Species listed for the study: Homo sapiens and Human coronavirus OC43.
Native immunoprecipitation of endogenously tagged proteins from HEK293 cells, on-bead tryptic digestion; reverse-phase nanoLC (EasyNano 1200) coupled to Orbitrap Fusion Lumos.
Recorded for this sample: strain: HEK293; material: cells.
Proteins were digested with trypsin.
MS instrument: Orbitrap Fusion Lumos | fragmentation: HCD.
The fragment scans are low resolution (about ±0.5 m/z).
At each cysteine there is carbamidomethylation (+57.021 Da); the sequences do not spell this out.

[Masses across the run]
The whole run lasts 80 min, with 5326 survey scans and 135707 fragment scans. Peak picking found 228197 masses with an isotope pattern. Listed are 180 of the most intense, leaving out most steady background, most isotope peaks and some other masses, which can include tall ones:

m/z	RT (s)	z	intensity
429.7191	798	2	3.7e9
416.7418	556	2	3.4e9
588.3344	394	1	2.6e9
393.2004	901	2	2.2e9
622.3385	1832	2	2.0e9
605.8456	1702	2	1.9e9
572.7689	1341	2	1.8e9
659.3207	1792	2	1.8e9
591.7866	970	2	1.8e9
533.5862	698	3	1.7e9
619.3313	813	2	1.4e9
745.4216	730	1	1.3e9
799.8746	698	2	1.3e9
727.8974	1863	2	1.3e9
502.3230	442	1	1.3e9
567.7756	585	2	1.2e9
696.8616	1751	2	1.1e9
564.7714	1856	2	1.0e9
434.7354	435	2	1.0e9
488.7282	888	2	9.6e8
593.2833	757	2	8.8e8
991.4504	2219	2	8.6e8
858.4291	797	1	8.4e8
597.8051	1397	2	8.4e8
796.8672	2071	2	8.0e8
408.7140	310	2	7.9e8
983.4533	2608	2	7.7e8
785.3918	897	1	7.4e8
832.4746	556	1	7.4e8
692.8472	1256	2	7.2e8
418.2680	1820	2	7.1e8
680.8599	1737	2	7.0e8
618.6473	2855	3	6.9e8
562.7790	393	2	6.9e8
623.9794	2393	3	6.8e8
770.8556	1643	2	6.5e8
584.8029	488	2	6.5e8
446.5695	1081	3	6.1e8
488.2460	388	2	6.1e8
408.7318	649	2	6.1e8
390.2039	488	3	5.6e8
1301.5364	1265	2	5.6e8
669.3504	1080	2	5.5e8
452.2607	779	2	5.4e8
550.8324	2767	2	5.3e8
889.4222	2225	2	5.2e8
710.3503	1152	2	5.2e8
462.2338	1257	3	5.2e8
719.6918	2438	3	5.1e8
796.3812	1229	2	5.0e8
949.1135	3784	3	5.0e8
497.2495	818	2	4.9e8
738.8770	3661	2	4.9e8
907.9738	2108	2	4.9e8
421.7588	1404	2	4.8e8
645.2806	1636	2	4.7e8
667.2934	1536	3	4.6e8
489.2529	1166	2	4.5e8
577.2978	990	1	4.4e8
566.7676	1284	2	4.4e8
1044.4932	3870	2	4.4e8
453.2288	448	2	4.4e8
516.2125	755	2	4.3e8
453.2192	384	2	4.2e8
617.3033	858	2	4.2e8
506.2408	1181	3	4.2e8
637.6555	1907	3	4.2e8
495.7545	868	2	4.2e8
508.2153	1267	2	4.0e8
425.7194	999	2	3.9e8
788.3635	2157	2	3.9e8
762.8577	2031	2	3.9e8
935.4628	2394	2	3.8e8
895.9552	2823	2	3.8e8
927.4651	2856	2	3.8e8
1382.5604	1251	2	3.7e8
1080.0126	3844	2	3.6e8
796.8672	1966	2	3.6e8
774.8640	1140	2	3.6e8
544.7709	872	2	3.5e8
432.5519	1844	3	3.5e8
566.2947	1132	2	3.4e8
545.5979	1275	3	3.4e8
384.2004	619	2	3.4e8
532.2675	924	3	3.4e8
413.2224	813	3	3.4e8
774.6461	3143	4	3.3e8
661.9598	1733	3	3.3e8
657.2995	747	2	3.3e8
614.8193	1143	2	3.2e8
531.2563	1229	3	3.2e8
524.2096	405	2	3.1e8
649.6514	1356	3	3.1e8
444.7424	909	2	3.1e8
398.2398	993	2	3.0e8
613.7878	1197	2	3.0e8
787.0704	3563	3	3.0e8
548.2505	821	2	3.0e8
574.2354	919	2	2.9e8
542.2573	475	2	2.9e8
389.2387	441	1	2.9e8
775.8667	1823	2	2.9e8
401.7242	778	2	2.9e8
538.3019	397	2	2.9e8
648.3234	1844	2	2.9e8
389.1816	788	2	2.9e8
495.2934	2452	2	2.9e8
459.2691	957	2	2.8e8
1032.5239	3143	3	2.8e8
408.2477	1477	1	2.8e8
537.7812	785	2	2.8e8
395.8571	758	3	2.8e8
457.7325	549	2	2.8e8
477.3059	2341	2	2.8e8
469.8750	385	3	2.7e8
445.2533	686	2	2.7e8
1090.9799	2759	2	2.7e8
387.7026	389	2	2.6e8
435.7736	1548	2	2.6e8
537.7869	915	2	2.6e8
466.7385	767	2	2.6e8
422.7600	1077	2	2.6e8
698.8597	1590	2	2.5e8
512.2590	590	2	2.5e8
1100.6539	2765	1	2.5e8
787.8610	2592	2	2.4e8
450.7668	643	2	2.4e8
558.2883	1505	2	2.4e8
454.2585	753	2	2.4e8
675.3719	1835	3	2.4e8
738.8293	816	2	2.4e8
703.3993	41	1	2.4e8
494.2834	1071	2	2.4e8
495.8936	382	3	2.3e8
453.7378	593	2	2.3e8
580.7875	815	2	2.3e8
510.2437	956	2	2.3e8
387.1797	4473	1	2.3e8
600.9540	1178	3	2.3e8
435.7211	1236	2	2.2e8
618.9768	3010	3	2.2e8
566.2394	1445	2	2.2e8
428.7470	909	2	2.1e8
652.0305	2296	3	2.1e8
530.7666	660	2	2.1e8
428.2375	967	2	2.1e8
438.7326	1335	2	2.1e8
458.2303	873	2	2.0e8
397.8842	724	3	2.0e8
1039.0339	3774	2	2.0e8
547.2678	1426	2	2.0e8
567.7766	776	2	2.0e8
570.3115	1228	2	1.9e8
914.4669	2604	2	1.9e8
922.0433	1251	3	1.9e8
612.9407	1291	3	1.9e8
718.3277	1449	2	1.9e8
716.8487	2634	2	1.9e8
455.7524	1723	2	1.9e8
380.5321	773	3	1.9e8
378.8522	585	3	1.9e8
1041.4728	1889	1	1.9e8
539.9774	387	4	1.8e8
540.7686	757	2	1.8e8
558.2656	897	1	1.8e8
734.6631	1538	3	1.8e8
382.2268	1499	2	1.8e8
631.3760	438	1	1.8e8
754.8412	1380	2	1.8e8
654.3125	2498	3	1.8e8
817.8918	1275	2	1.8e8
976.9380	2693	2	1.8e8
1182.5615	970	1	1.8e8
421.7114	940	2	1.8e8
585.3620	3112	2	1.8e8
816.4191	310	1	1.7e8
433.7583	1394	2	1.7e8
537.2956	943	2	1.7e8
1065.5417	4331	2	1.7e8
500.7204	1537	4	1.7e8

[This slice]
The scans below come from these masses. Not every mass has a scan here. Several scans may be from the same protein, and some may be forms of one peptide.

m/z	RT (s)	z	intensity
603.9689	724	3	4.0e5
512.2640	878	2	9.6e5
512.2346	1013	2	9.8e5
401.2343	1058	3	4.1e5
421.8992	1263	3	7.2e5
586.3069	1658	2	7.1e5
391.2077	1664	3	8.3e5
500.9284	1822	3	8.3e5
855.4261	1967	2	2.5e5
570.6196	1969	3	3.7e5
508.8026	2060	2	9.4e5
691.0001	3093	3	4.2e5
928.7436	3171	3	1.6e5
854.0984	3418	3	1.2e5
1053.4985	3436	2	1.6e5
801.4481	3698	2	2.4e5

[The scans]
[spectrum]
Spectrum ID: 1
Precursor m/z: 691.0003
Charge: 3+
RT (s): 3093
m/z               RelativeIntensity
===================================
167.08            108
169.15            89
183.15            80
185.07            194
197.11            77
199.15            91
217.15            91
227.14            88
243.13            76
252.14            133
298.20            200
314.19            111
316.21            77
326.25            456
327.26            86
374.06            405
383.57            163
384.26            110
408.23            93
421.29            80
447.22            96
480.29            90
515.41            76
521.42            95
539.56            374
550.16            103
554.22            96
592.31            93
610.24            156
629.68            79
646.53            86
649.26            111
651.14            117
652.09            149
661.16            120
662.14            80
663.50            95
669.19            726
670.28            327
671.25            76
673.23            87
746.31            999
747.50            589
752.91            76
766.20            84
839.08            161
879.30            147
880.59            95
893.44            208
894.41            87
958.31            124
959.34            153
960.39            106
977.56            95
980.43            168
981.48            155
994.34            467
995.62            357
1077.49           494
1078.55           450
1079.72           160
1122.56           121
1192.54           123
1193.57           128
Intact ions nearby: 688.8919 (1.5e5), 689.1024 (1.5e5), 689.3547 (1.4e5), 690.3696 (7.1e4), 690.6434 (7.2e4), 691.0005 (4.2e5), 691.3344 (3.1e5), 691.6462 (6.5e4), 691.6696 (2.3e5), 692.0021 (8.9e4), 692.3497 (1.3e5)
Peak assignments:
421.29  y3
550.16  y4
649.26  y5
746.31  y6
893.44  y7
447.22  y7²⁺
980.43  y8
1077.49  y9
539.56  y9²⁺
1192.54  y10
252.14  b2
554.22  b5
669.19  b6
766.20  b7
383.57  b7²⁺
879.30  b8
994.34  b9
663.50  b12²⁺
316.21  y5-H2O²⁺
651.14  b6-H2O
670.28  b6 isotope
747.50  y6 isotope
894.41  y7 isotope
Proposed peptides:
  HNTNSDPLDPSFPVEFVR [0.99]
From: Protein O-mannosyl-transferase 2 (POMT2, Q9UKY4)

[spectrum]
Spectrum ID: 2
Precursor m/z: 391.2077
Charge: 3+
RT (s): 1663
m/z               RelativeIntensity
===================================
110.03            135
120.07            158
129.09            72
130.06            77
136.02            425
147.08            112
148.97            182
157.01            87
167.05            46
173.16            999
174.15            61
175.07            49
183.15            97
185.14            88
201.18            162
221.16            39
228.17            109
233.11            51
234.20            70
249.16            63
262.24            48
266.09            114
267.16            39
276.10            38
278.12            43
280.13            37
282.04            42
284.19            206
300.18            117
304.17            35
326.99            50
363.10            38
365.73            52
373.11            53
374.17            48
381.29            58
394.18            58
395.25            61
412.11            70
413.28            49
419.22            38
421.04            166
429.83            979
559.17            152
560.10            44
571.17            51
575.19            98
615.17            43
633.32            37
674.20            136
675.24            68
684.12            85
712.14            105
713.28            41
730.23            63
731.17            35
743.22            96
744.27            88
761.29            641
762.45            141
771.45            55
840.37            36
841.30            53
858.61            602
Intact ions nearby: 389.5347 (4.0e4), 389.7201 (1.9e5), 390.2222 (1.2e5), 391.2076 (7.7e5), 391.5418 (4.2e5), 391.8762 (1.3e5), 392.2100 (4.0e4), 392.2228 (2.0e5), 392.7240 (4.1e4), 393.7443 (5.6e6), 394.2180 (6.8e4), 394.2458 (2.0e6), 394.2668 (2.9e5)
Peak assignments:
147.08  y1
284.19  y2
412.11  y3
559.17  y4
674.20  y5
761.29  y6
858.61  y7
429.83  y7²⁺
201.18  b2
129.09  y1-H2O
130.06  y1-NH3
266.09  y2-H2O
183.15  b2-H2O
173.16  a2
110.03  H immonium
120.07  F immonium
560.10  y4 isotope
675.24  y5 isotope
762.45  y6 isotope
Proposed peptides:
  ISLPSDFQHK [0.99]
From: Mitogen-activated protein kinase kinase kinase 21 (MAP3K21, Q5TCX8) (or a close relative)

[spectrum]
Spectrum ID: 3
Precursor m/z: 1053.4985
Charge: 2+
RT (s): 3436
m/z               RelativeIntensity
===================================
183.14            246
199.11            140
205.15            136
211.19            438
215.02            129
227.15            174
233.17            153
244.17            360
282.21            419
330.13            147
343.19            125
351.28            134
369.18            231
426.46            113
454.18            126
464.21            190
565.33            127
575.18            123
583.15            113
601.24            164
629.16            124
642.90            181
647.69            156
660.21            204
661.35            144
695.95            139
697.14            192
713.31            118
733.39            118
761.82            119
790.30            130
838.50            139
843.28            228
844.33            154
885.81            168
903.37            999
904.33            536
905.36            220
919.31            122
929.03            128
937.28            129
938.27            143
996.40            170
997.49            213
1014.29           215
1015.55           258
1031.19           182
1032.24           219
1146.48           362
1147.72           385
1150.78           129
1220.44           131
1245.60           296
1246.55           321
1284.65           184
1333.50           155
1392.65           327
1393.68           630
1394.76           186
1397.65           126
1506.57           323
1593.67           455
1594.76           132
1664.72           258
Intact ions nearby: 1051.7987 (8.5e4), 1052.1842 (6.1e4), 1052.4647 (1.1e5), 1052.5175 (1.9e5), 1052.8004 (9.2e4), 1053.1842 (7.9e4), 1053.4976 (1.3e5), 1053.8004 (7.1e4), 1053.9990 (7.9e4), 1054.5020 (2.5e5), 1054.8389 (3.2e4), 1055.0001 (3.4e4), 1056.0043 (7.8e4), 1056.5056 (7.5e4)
Peak assignments:
244.17  y2
903.37  y8
1146.48  y10
1245.60  y11
1392.65  y12
233.17  b2
330.13  b3
601.24  b6
227.15  y2-NH3
215.02  b2-H2O
205.15  a2
904.33  y8 isotope
Proposed peptides:
  TMPLASLFVDQPGSCEEPK [0.99]
From: Mitogen-activated protein kinase kinase kinase 21 (MAP3K21, Q5TCX8)

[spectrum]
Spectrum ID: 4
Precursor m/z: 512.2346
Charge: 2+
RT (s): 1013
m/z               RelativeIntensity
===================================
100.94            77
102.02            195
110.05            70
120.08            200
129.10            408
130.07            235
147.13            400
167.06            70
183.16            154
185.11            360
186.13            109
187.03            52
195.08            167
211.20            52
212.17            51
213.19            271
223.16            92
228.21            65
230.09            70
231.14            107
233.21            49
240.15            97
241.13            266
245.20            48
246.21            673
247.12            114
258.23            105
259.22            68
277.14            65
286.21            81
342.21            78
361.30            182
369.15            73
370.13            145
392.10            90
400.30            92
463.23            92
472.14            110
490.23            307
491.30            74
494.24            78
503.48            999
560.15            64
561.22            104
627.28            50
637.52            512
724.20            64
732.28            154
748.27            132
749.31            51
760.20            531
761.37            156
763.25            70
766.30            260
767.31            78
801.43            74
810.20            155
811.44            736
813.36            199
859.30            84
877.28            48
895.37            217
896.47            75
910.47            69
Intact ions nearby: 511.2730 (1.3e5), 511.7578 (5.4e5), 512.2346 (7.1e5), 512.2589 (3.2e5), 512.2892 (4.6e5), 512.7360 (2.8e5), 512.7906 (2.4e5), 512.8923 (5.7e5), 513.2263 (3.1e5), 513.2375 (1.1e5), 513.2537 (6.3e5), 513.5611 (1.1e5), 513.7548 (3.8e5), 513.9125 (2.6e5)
Peak assignments:
147.13  y1
246.21  y2
361.30  y3
490.23  y4
637.52  y5
766.30  y6
895.37  y7
258.23  b2
877.28  b7
129.10  y1-H2O
228.21  y2-H2O
240.15  b2-H2O
241.13  b2-NH3
369.15  b3-H2O
370.13  b3-NH3
760.20  b6-H2O
859.30  b7-H2O
230.09  a2
503.48  prec-H2O²⁺
120.08  F immonium
491.30  y4 isotope
761.37  b6-H2O isotope
767.31  y6 isotope
896.47  y7 isotope
Proposed peptides:
  QEEFEDVK [0.99]
From: Mitogen-activated protein kinase kinase kinase 21 (MAP3K21, Q5TCX8)

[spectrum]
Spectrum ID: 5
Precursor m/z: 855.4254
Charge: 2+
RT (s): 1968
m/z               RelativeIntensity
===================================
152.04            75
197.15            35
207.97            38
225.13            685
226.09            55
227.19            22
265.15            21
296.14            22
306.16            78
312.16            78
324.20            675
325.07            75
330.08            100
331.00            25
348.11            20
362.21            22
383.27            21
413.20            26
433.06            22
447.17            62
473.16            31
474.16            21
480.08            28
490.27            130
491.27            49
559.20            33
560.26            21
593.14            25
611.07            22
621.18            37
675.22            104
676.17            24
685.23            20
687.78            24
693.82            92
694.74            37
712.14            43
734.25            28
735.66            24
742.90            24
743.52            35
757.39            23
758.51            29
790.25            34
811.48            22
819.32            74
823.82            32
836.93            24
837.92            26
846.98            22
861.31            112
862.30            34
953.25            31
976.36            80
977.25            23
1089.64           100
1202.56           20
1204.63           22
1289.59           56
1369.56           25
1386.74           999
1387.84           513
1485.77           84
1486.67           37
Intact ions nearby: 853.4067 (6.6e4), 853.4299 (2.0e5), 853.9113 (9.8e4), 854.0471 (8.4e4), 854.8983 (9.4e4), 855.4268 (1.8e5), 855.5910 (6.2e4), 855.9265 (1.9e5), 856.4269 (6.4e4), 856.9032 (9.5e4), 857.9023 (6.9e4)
Peak assignments:
447.17  y4
675.22  y6
790.25  y7
861.31  y8
976.36  y9
1089.64  y10
1202.56  y11
1289.59  y12
1386.74  y13
693.82  y13²⁺
1485.77  y14
743.52  y14²⁺
225.13  b2
324.20  b3
621.18  b6
559.20  y5-NH3
1369.56  y13-NH3
306.16  b3-H2O
490.27  b5-H2O
197.15  a2
296.14  a3
491.27  b5-H2O isotope
676.17  y6 isotope
862.30  y8 isotope
977.25  y9 isotope
1387.84  y13 isotope
1486.67  y14 isotope
Proposed peptides:
  SHVPSLLDADVEGQSR [0.99]
From: Mitogen-activated protein kinase kinase kinase 21 (MAP3K21, Q5TCX8)

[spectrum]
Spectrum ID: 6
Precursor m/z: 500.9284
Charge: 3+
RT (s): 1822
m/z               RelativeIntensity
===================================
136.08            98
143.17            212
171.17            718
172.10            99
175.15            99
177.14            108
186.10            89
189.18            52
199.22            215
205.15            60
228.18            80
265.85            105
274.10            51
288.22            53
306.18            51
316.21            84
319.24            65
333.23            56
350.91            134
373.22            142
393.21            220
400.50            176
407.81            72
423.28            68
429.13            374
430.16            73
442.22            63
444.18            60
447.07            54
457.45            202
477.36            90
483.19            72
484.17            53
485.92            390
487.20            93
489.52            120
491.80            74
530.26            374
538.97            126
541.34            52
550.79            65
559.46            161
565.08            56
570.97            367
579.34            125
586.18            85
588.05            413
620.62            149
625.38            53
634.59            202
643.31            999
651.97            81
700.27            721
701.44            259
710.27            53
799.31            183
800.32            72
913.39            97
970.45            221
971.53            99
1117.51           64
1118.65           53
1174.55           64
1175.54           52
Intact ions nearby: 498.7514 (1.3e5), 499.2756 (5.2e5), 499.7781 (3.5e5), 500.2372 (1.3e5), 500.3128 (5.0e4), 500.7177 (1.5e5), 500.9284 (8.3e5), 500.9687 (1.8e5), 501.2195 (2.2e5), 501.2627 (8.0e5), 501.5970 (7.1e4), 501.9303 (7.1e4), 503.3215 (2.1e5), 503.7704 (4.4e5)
Peak assignments:
175.15  y1
400.50  y7²⁺
913.39  y8
457.45  y8²⁺
970.45  y9
485.92  y9²⁺
274.10  b2
588.05  b5
350.91  b6²⁺
625.38  y5-NH3
971.53  y9 isotope
Proposed peptides:
  LCAWGLASWPLAR [0.70]
  another sequence or form [0.30]
From: Protein O-mannosyl-transferase 2 (POMT2, Q9UKY4), if the peptide is right

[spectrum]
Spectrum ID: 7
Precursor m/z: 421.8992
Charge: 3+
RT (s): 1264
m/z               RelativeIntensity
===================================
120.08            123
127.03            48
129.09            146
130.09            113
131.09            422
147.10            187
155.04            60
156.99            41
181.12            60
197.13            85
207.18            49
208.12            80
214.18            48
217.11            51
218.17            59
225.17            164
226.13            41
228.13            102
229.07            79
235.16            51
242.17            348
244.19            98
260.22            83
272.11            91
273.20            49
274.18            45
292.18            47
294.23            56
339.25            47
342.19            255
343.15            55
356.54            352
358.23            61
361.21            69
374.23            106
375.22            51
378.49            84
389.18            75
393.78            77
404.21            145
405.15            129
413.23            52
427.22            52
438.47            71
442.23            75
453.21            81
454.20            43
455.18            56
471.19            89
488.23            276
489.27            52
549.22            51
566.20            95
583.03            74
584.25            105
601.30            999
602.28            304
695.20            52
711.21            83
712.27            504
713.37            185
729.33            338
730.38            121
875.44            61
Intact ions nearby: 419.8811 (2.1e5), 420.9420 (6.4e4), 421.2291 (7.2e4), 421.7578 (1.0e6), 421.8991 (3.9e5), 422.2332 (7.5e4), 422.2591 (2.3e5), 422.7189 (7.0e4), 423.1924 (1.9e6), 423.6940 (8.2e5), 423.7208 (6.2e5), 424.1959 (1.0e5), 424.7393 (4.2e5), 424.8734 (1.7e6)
Peak assignments:
147.10  y1
218.17  y2
549.22  y5
339.25  y6²⁺
875.44  y8
438.47  y8²⁺
584.25  y11²⁺
155.04  b2
389.18  b4
294.23  b6²⁺
358.23  b7²⁺
488.23  b9²⁺
129.09  y1-H2O
272.11  y3-NH3
120.08  F immonium
Proposed peptides:
  PGPHPTQFLAAK [0.90]
  LEYEQLLDIK [0.05]
The evidence is split between these peptides.
From: Mitogen-activated protein kinase kinase kinase 21 (MAP3K21, Q5TCX8)

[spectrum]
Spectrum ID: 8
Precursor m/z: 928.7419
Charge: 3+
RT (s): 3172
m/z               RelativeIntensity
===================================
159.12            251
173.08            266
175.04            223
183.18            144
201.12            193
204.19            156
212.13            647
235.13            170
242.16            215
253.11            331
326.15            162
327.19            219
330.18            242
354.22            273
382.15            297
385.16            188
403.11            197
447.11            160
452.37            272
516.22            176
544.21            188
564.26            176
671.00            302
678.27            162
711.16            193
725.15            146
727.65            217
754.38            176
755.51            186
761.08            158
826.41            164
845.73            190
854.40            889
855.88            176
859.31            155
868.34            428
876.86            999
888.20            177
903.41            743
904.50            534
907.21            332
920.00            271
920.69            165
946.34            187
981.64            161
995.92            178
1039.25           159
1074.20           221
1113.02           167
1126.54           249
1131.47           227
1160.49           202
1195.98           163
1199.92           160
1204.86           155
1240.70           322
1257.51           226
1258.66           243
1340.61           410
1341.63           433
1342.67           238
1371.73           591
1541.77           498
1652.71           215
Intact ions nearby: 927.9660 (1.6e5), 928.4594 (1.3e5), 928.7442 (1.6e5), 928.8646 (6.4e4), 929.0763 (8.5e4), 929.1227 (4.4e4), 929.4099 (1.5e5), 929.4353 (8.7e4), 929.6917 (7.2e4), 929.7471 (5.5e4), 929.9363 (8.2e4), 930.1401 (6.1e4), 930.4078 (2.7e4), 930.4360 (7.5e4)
Peak assignments:
447.11  y3
903.41  y7
452.37  y7²⁺
1160.49  y10
1257.51  y11
920.00  y15²⁺
946.34  b9
755.51  b13-H2O²⁺
159.12  W immonium
904.50  y7 isotope
Proposed peptides:
  TETESNVNAYEECPSGIPIDMWNK [0.90]
From: Protein FAM204A (FAM204A, Q9H8W3)

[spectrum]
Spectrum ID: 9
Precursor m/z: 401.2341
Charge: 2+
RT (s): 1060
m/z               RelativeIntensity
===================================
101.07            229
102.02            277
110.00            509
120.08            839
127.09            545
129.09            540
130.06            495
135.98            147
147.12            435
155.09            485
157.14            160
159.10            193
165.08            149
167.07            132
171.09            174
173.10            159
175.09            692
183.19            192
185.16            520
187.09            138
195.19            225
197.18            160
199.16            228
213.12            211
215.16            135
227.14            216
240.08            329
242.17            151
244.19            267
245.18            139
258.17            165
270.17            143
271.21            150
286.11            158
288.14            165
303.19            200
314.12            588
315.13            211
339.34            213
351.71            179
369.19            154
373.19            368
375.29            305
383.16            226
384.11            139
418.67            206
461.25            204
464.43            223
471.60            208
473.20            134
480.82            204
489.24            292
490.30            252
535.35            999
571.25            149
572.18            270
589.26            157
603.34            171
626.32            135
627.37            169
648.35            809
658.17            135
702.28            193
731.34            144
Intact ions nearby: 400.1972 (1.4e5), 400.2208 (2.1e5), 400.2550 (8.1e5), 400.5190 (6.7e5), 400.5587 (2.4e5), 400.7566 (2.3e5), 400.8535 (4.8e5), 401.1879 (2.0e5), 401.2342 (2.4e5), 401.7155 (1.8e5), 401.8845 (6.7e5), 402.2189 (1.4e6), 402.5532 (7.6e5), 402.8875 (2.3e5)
Peak assignments: nothing assigned
Proposed peptides: unknown

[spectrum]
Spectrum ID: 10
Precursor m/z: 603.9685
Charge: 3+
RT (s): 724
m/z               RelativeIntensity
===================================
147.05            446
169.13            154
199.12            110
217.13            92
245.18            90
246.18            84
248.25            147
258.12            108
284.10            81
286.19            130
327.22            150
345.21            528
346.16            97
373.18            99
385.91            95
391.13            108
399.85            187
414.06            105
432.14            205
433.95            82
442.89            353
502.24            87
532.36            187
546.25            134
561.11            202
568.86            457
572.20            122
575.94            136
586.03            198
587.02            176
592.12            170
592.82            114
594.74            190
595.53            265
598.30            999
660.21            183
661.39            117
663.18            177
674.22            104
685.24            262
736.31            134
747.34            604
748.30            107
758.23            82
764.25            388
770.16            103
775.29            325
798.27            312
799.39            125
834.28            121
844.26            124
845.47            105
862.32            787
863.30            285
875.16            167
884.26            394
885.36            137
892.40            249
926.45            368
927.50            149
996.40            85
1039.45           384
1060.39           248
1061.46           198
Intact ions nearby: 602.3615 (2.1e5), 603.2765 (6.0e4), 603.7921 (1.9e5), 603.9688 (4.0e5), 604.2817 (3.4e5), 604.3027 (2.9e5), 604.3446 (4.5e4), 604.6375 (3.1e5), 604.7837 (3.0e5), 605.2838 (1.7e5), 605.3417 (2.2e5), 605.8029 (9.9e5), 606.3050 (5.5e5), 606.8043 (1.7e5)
Peak assignments:
546.25  y5
660.21  y6
747.34  y7
884.26  y8
442.89  y8²⁺
414.06  y11³⁺
561.11  y15³⁺
685.24  b6
798.27  b7
399.85  b7²⁺
926.45  b8
532.36  b9²⁺
575.94  b10²⁺
775.29  b14²⁺
245.18  y4²⁺ or y2-NH3
286.19  b2 or b5²⁺
598.30  prec-H2O³⁺
748.30  y7 isotope
799.39  b7 isotope
885.36  y8 isotope
927.50  b8 isotope
Proposed peptides:
  EREVGNLQHSNGLNSR [0.99]
From: Isoform 3 of Nectin-3 (NECTIN3, Q9NQS3-3)

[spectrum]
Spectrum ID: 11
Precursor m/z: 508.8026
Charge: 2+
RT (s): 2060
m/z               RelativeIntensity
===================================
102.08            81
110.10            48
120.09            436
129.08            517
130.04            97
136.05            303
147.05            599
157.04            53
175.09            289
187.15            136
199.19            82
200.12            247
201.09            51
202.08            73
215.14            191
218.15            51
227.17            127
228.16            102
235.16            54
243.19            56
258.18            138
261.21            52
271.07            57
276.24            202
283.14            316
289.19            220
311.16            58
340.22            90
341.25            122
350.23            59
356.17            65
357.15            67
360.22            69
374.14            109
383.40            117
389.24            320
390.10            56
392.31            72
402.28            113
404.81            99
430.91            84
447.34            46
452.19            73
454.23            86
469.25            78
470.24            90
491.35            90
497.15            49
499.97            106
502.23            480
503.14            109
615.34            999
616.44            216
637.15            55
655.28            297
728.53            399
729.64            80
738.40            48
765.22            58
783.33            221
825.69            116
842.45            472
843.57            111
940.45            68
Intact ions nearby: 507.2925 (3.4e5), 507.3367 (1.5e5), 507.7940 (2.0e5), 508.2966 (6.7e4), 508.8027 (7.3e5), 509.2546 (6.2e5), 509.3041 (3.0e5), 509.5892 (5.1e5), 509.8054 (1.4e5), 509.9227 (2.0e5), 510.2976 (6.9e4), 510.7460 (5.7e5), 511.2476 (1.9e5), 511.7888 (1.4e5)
Peak assignments:
276.24  y2
389.24  y3
502.23  y4
615.34  y5
728.53  y6
842.45  y7
175.09  b2
289.19  b3
402.28  b4
129.08  y1-H2O
258.18  y2-H2O
157.04  b2-H2O
271.07  b3-H2O
497.15  b5-H2O
261.21  a3
147.05  y1 or a2
499.97  prec-H2O²⁺
390.10  y3 isotope
503.14  y4 isotope
616.44  y5 isotope
729.64  y6 isotope
843.57  y7 isotope
Proposed peptides:
  SSNILLLEK [0.99]
From: Mitogen-activated protein kinase kinase kinase 21 (MAP3K21, Q5TCX8)

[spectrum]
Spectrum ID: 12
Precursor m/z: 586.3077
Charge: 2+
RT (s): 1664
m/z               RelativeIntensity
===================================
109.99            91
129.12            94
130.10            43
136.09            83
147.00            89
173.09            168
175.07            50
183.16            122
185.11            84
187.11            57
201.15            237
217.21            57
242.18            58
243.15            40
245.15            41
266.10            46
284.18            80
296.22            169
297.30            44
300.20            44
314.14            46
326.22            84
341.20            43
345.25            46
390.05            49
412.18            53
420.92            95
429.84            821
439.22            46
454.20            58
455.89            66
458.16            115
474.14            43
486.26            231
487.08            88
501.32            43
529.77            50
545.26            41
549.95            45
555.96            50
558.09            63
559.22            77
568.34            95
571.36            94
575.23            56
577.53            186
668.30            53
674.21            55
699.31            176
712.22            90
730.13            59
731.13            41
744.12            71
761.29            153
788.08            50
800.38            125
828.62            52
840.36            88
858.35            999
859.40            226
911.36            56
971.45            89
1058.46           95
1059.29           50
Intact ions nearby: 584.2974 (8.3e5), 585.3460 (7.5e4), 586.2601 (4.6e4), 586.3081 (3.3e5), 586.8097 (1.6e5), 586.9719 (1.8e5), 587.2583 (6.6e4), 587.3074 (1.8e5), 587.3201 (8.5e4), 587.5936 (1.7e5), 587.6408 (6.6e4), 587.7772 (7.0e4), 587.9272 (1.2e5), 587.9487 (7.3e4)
Same neutral mass as scan 2, in a different charge state and at about the same time. Recurring here: scan 2's y1, y2, y3, y4, y5, y6, y7 and y7²⁺.
Peak assignments:
147.00  y1
284.18  y2
412.18  y3
559.22  y4
674.21  y5
761.29  y6
858.35  y7
429.84  y7²⁺
971.45  y8
486.26  y8²⁺
1058.46  y9
529.77  y9²⁺
201.15  b2
314.14  b3
129.12  y1-H2O
266.10  y2-H2O
840.36  y7-H2O
183.16  b2-H2O
296.22  b3-H2O
173.09  a2
577.53  prec-H2O²⁺
109.99  H immonium
859.40  y7 isotope
1059.29  y9 isotope
Proposed peptides:
  ISLPSDFQHK [0.99]
From: Mitogen-activated protein kinase kinase kinase 21 (MAP3K21, Q5TCX8) (or a close relative)

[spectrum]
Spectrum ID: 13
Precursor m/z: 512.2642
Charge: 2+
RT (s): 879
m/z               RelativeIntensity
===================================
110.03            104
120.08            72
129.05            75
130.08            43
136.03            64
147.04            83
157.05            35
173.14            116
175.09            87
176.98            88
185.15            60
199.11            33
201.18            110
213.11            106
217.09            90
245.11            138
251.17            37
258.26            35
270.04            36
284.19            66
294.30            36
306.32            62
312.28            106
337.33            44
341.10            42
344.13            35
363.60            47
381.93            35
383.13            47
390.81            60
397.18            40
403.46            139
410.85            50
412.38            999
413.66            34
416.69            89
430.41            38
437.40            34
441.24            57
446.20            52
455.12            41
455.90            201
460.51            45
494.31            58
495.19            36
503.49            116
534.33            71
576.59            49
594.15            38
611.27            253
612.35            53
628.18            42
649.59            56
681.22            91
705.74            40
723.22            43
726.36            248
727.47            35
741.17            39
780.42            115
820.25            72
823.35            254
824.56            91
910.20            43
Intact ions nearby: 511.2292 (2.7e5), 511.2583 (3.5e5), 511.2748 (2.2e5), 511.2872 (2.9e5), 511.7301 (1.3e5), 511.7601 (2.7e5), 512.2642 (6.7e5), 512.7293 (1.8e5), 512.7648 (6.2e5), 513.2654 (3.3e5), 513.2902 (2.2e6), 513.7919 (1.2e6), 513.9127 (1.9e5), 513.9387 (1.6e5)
Peak assignments:
175.09  y1
312.28  y2
441.24  y3
611.27  y5
726.36  y6
823.35  y7
412.38  y7²⁺
455.90  y8²⁺
201.18  b2
157.05  y1-H2O
173.14  a2
270.04  a3
503.49  prec-H2O²⁺
110.03  H immonium
612.35  y5 isotope
727.47  y6 isotope
Proposed peptides:
  LSPDGLEHR [0.99]
From: Mitogen-activated protein kinase kinase kinase 21 (MAP3K21, Q5TCX8)

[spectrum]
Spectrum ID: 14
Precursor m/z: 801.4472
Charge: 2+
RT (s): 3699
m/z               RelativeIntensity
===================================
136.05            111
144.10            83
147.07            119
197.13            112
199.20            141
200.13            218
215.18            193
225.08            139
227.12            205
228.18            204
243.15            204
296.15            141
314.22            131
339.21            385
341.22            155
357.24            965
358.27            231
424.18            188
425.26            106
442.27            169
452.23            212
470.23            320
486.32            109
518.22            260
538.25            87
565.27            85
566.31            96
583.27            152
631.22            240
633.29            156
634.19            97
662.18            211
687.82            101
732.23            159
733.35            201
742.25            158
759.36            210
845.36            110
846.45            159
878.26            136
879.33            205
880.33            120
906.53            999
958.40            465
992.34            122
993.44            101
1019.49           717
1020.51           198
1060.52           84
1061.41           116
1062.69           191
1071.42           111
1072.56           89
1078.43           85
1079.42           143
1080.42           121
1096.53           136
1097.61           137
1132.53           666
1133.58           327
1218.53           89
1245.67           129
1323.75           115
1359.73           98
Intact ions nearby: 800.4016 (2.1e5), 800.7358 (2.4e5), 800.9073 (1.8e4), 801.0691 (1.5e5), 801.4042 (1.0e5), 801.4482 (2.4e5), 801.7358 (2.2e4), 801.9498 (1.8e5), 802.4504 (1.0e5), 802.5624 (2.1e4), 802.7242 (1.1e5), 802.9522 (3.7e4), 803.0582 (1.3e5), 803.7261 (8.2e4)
Peak assignments:
147.07  y1
518.22  y4
631.22  y5
759.36  y6
906.53  y7
1019.49  y8
1132.53  y9
1245.67  y10
1359.73  y11
243.15  b2
357.24  b3
470.23  b4
583.27  b5
225.08  b2-H2O
339.21  b3-H2O
452.23  b4-H2O
565.27  b5-H2O
566.31  b5-NH3
215.18  a2
442.27  a4
358.27  b3 isotope
1020.51  y8 isotope
1133.58  y9 isotope
Proposed peptides:
  ELNILIFQLNQEK [0.99]
From: Mitogen-activated protein kinase kinase kinase 21 (MAP3K21, Q5TCX8)

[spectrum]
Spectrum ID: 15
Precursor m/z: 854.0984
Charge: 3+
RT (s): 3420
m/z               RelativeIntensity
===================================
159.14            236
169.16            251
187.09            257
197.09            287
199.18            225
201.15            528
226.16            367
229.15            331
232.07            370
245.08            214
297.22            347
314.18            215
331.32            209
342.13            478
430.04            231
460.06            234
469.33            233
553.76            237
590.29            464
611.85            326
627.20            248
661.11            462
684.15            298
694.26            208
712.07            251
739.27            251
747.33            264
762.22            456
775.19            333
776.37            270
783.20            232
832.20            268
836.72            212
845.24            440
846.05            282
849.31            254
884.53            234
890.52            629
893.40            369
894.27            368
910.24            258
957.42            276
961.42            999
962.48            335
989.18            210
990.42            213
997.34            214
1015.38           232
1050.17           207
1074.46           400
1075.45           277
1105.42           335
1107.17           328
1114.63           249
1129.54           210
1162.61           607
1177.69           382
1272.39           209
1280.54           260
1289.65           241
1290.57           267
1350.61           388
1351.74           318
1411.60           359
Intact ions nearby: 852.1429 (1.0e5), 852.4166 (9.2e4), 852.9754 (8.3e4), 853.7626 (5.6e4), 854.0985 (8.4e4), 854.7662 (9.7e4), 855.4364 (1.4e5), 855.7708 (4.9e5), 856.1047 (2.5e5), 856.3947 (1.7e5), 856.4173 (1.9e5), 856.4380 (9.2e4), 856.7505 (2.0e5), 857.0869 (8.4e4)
Peak assignments:
232.07  y2
430.04  y4
590.29  y5
661.11  y6
762.22  y7
890.52  y8
961.42  y9
1074.46  y10
1289.65  y12
845.24  y16²⁺
893.40  y17²⁺
775.19  b7
884.53  y17-H2O²⁺
627.20  b12-H2O²⁺
747.33  a7
331.32  y6²⁺ or y3
962.48  y9 isotope
1075.45  y10 isotope
Proposed peptides:
  SDLPQAYPQTAVSQLAQTACVVGR [0.99]
From: Mitogen-activated protein kinase kinase kinase 21 (MAP3K21, Q5TCX8)

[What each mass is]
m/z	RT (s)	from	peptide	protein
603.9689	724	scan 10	EREVGNLQHSNGLNSR	NECTIN3
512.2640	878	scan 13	LSPDGLEHR	MAP3K21
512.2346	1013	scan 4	QEEFEDVK	MAP3K21
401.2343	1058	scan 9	unassigned	-
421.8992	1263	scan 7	PGPHPTQFLAAK	MAP3K21
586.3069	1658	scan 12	ISLPSDFQHK	MAP3K21 (or a close relative)
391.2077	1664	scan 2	ISLPSDFQHK	MAP3K21 (or a close relative)
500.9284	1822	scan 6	LCAWGLASWPLAR (uncertain)	POMT2, if the peptide is right
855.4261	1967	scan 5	SHVPSLLDADVEGQSR	MAP3K21
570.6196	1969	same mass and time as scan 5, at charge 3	SHVPSLLDADVEGQSR	MAP3K21
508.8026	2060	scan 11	SSNILLLEK	MAP3K21
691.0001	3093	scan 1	HNTNSDPLDPSFPVEFVR	POMT2
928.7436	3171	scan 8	TETESNVNAYEECPSGIPIDMWNK	FAM204A
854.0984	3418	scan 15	SDLPQAYPQTAVSQLAQTACVVGR	MAP3K21
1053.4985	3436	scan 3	TMPLASLFVDQPGSCEEPK	MAP3K21
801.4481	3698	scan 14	ELNILIFQLNQEK	MAP3K21

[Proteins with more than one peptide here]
- Scans 2, 3, 4, 5, 7, 11, 12, 13, 14 and 15: 9 peptides of Mitogen-activated protein kinase kinase kinase 21 (MAP3K21, Q5TCX8). These scans cover residues 266-274, 478-490, 513-522, 576-583, 630-657, 954-989 and 994-1009 of its 1036 residues. 1 of the peptides could also come from a close relative.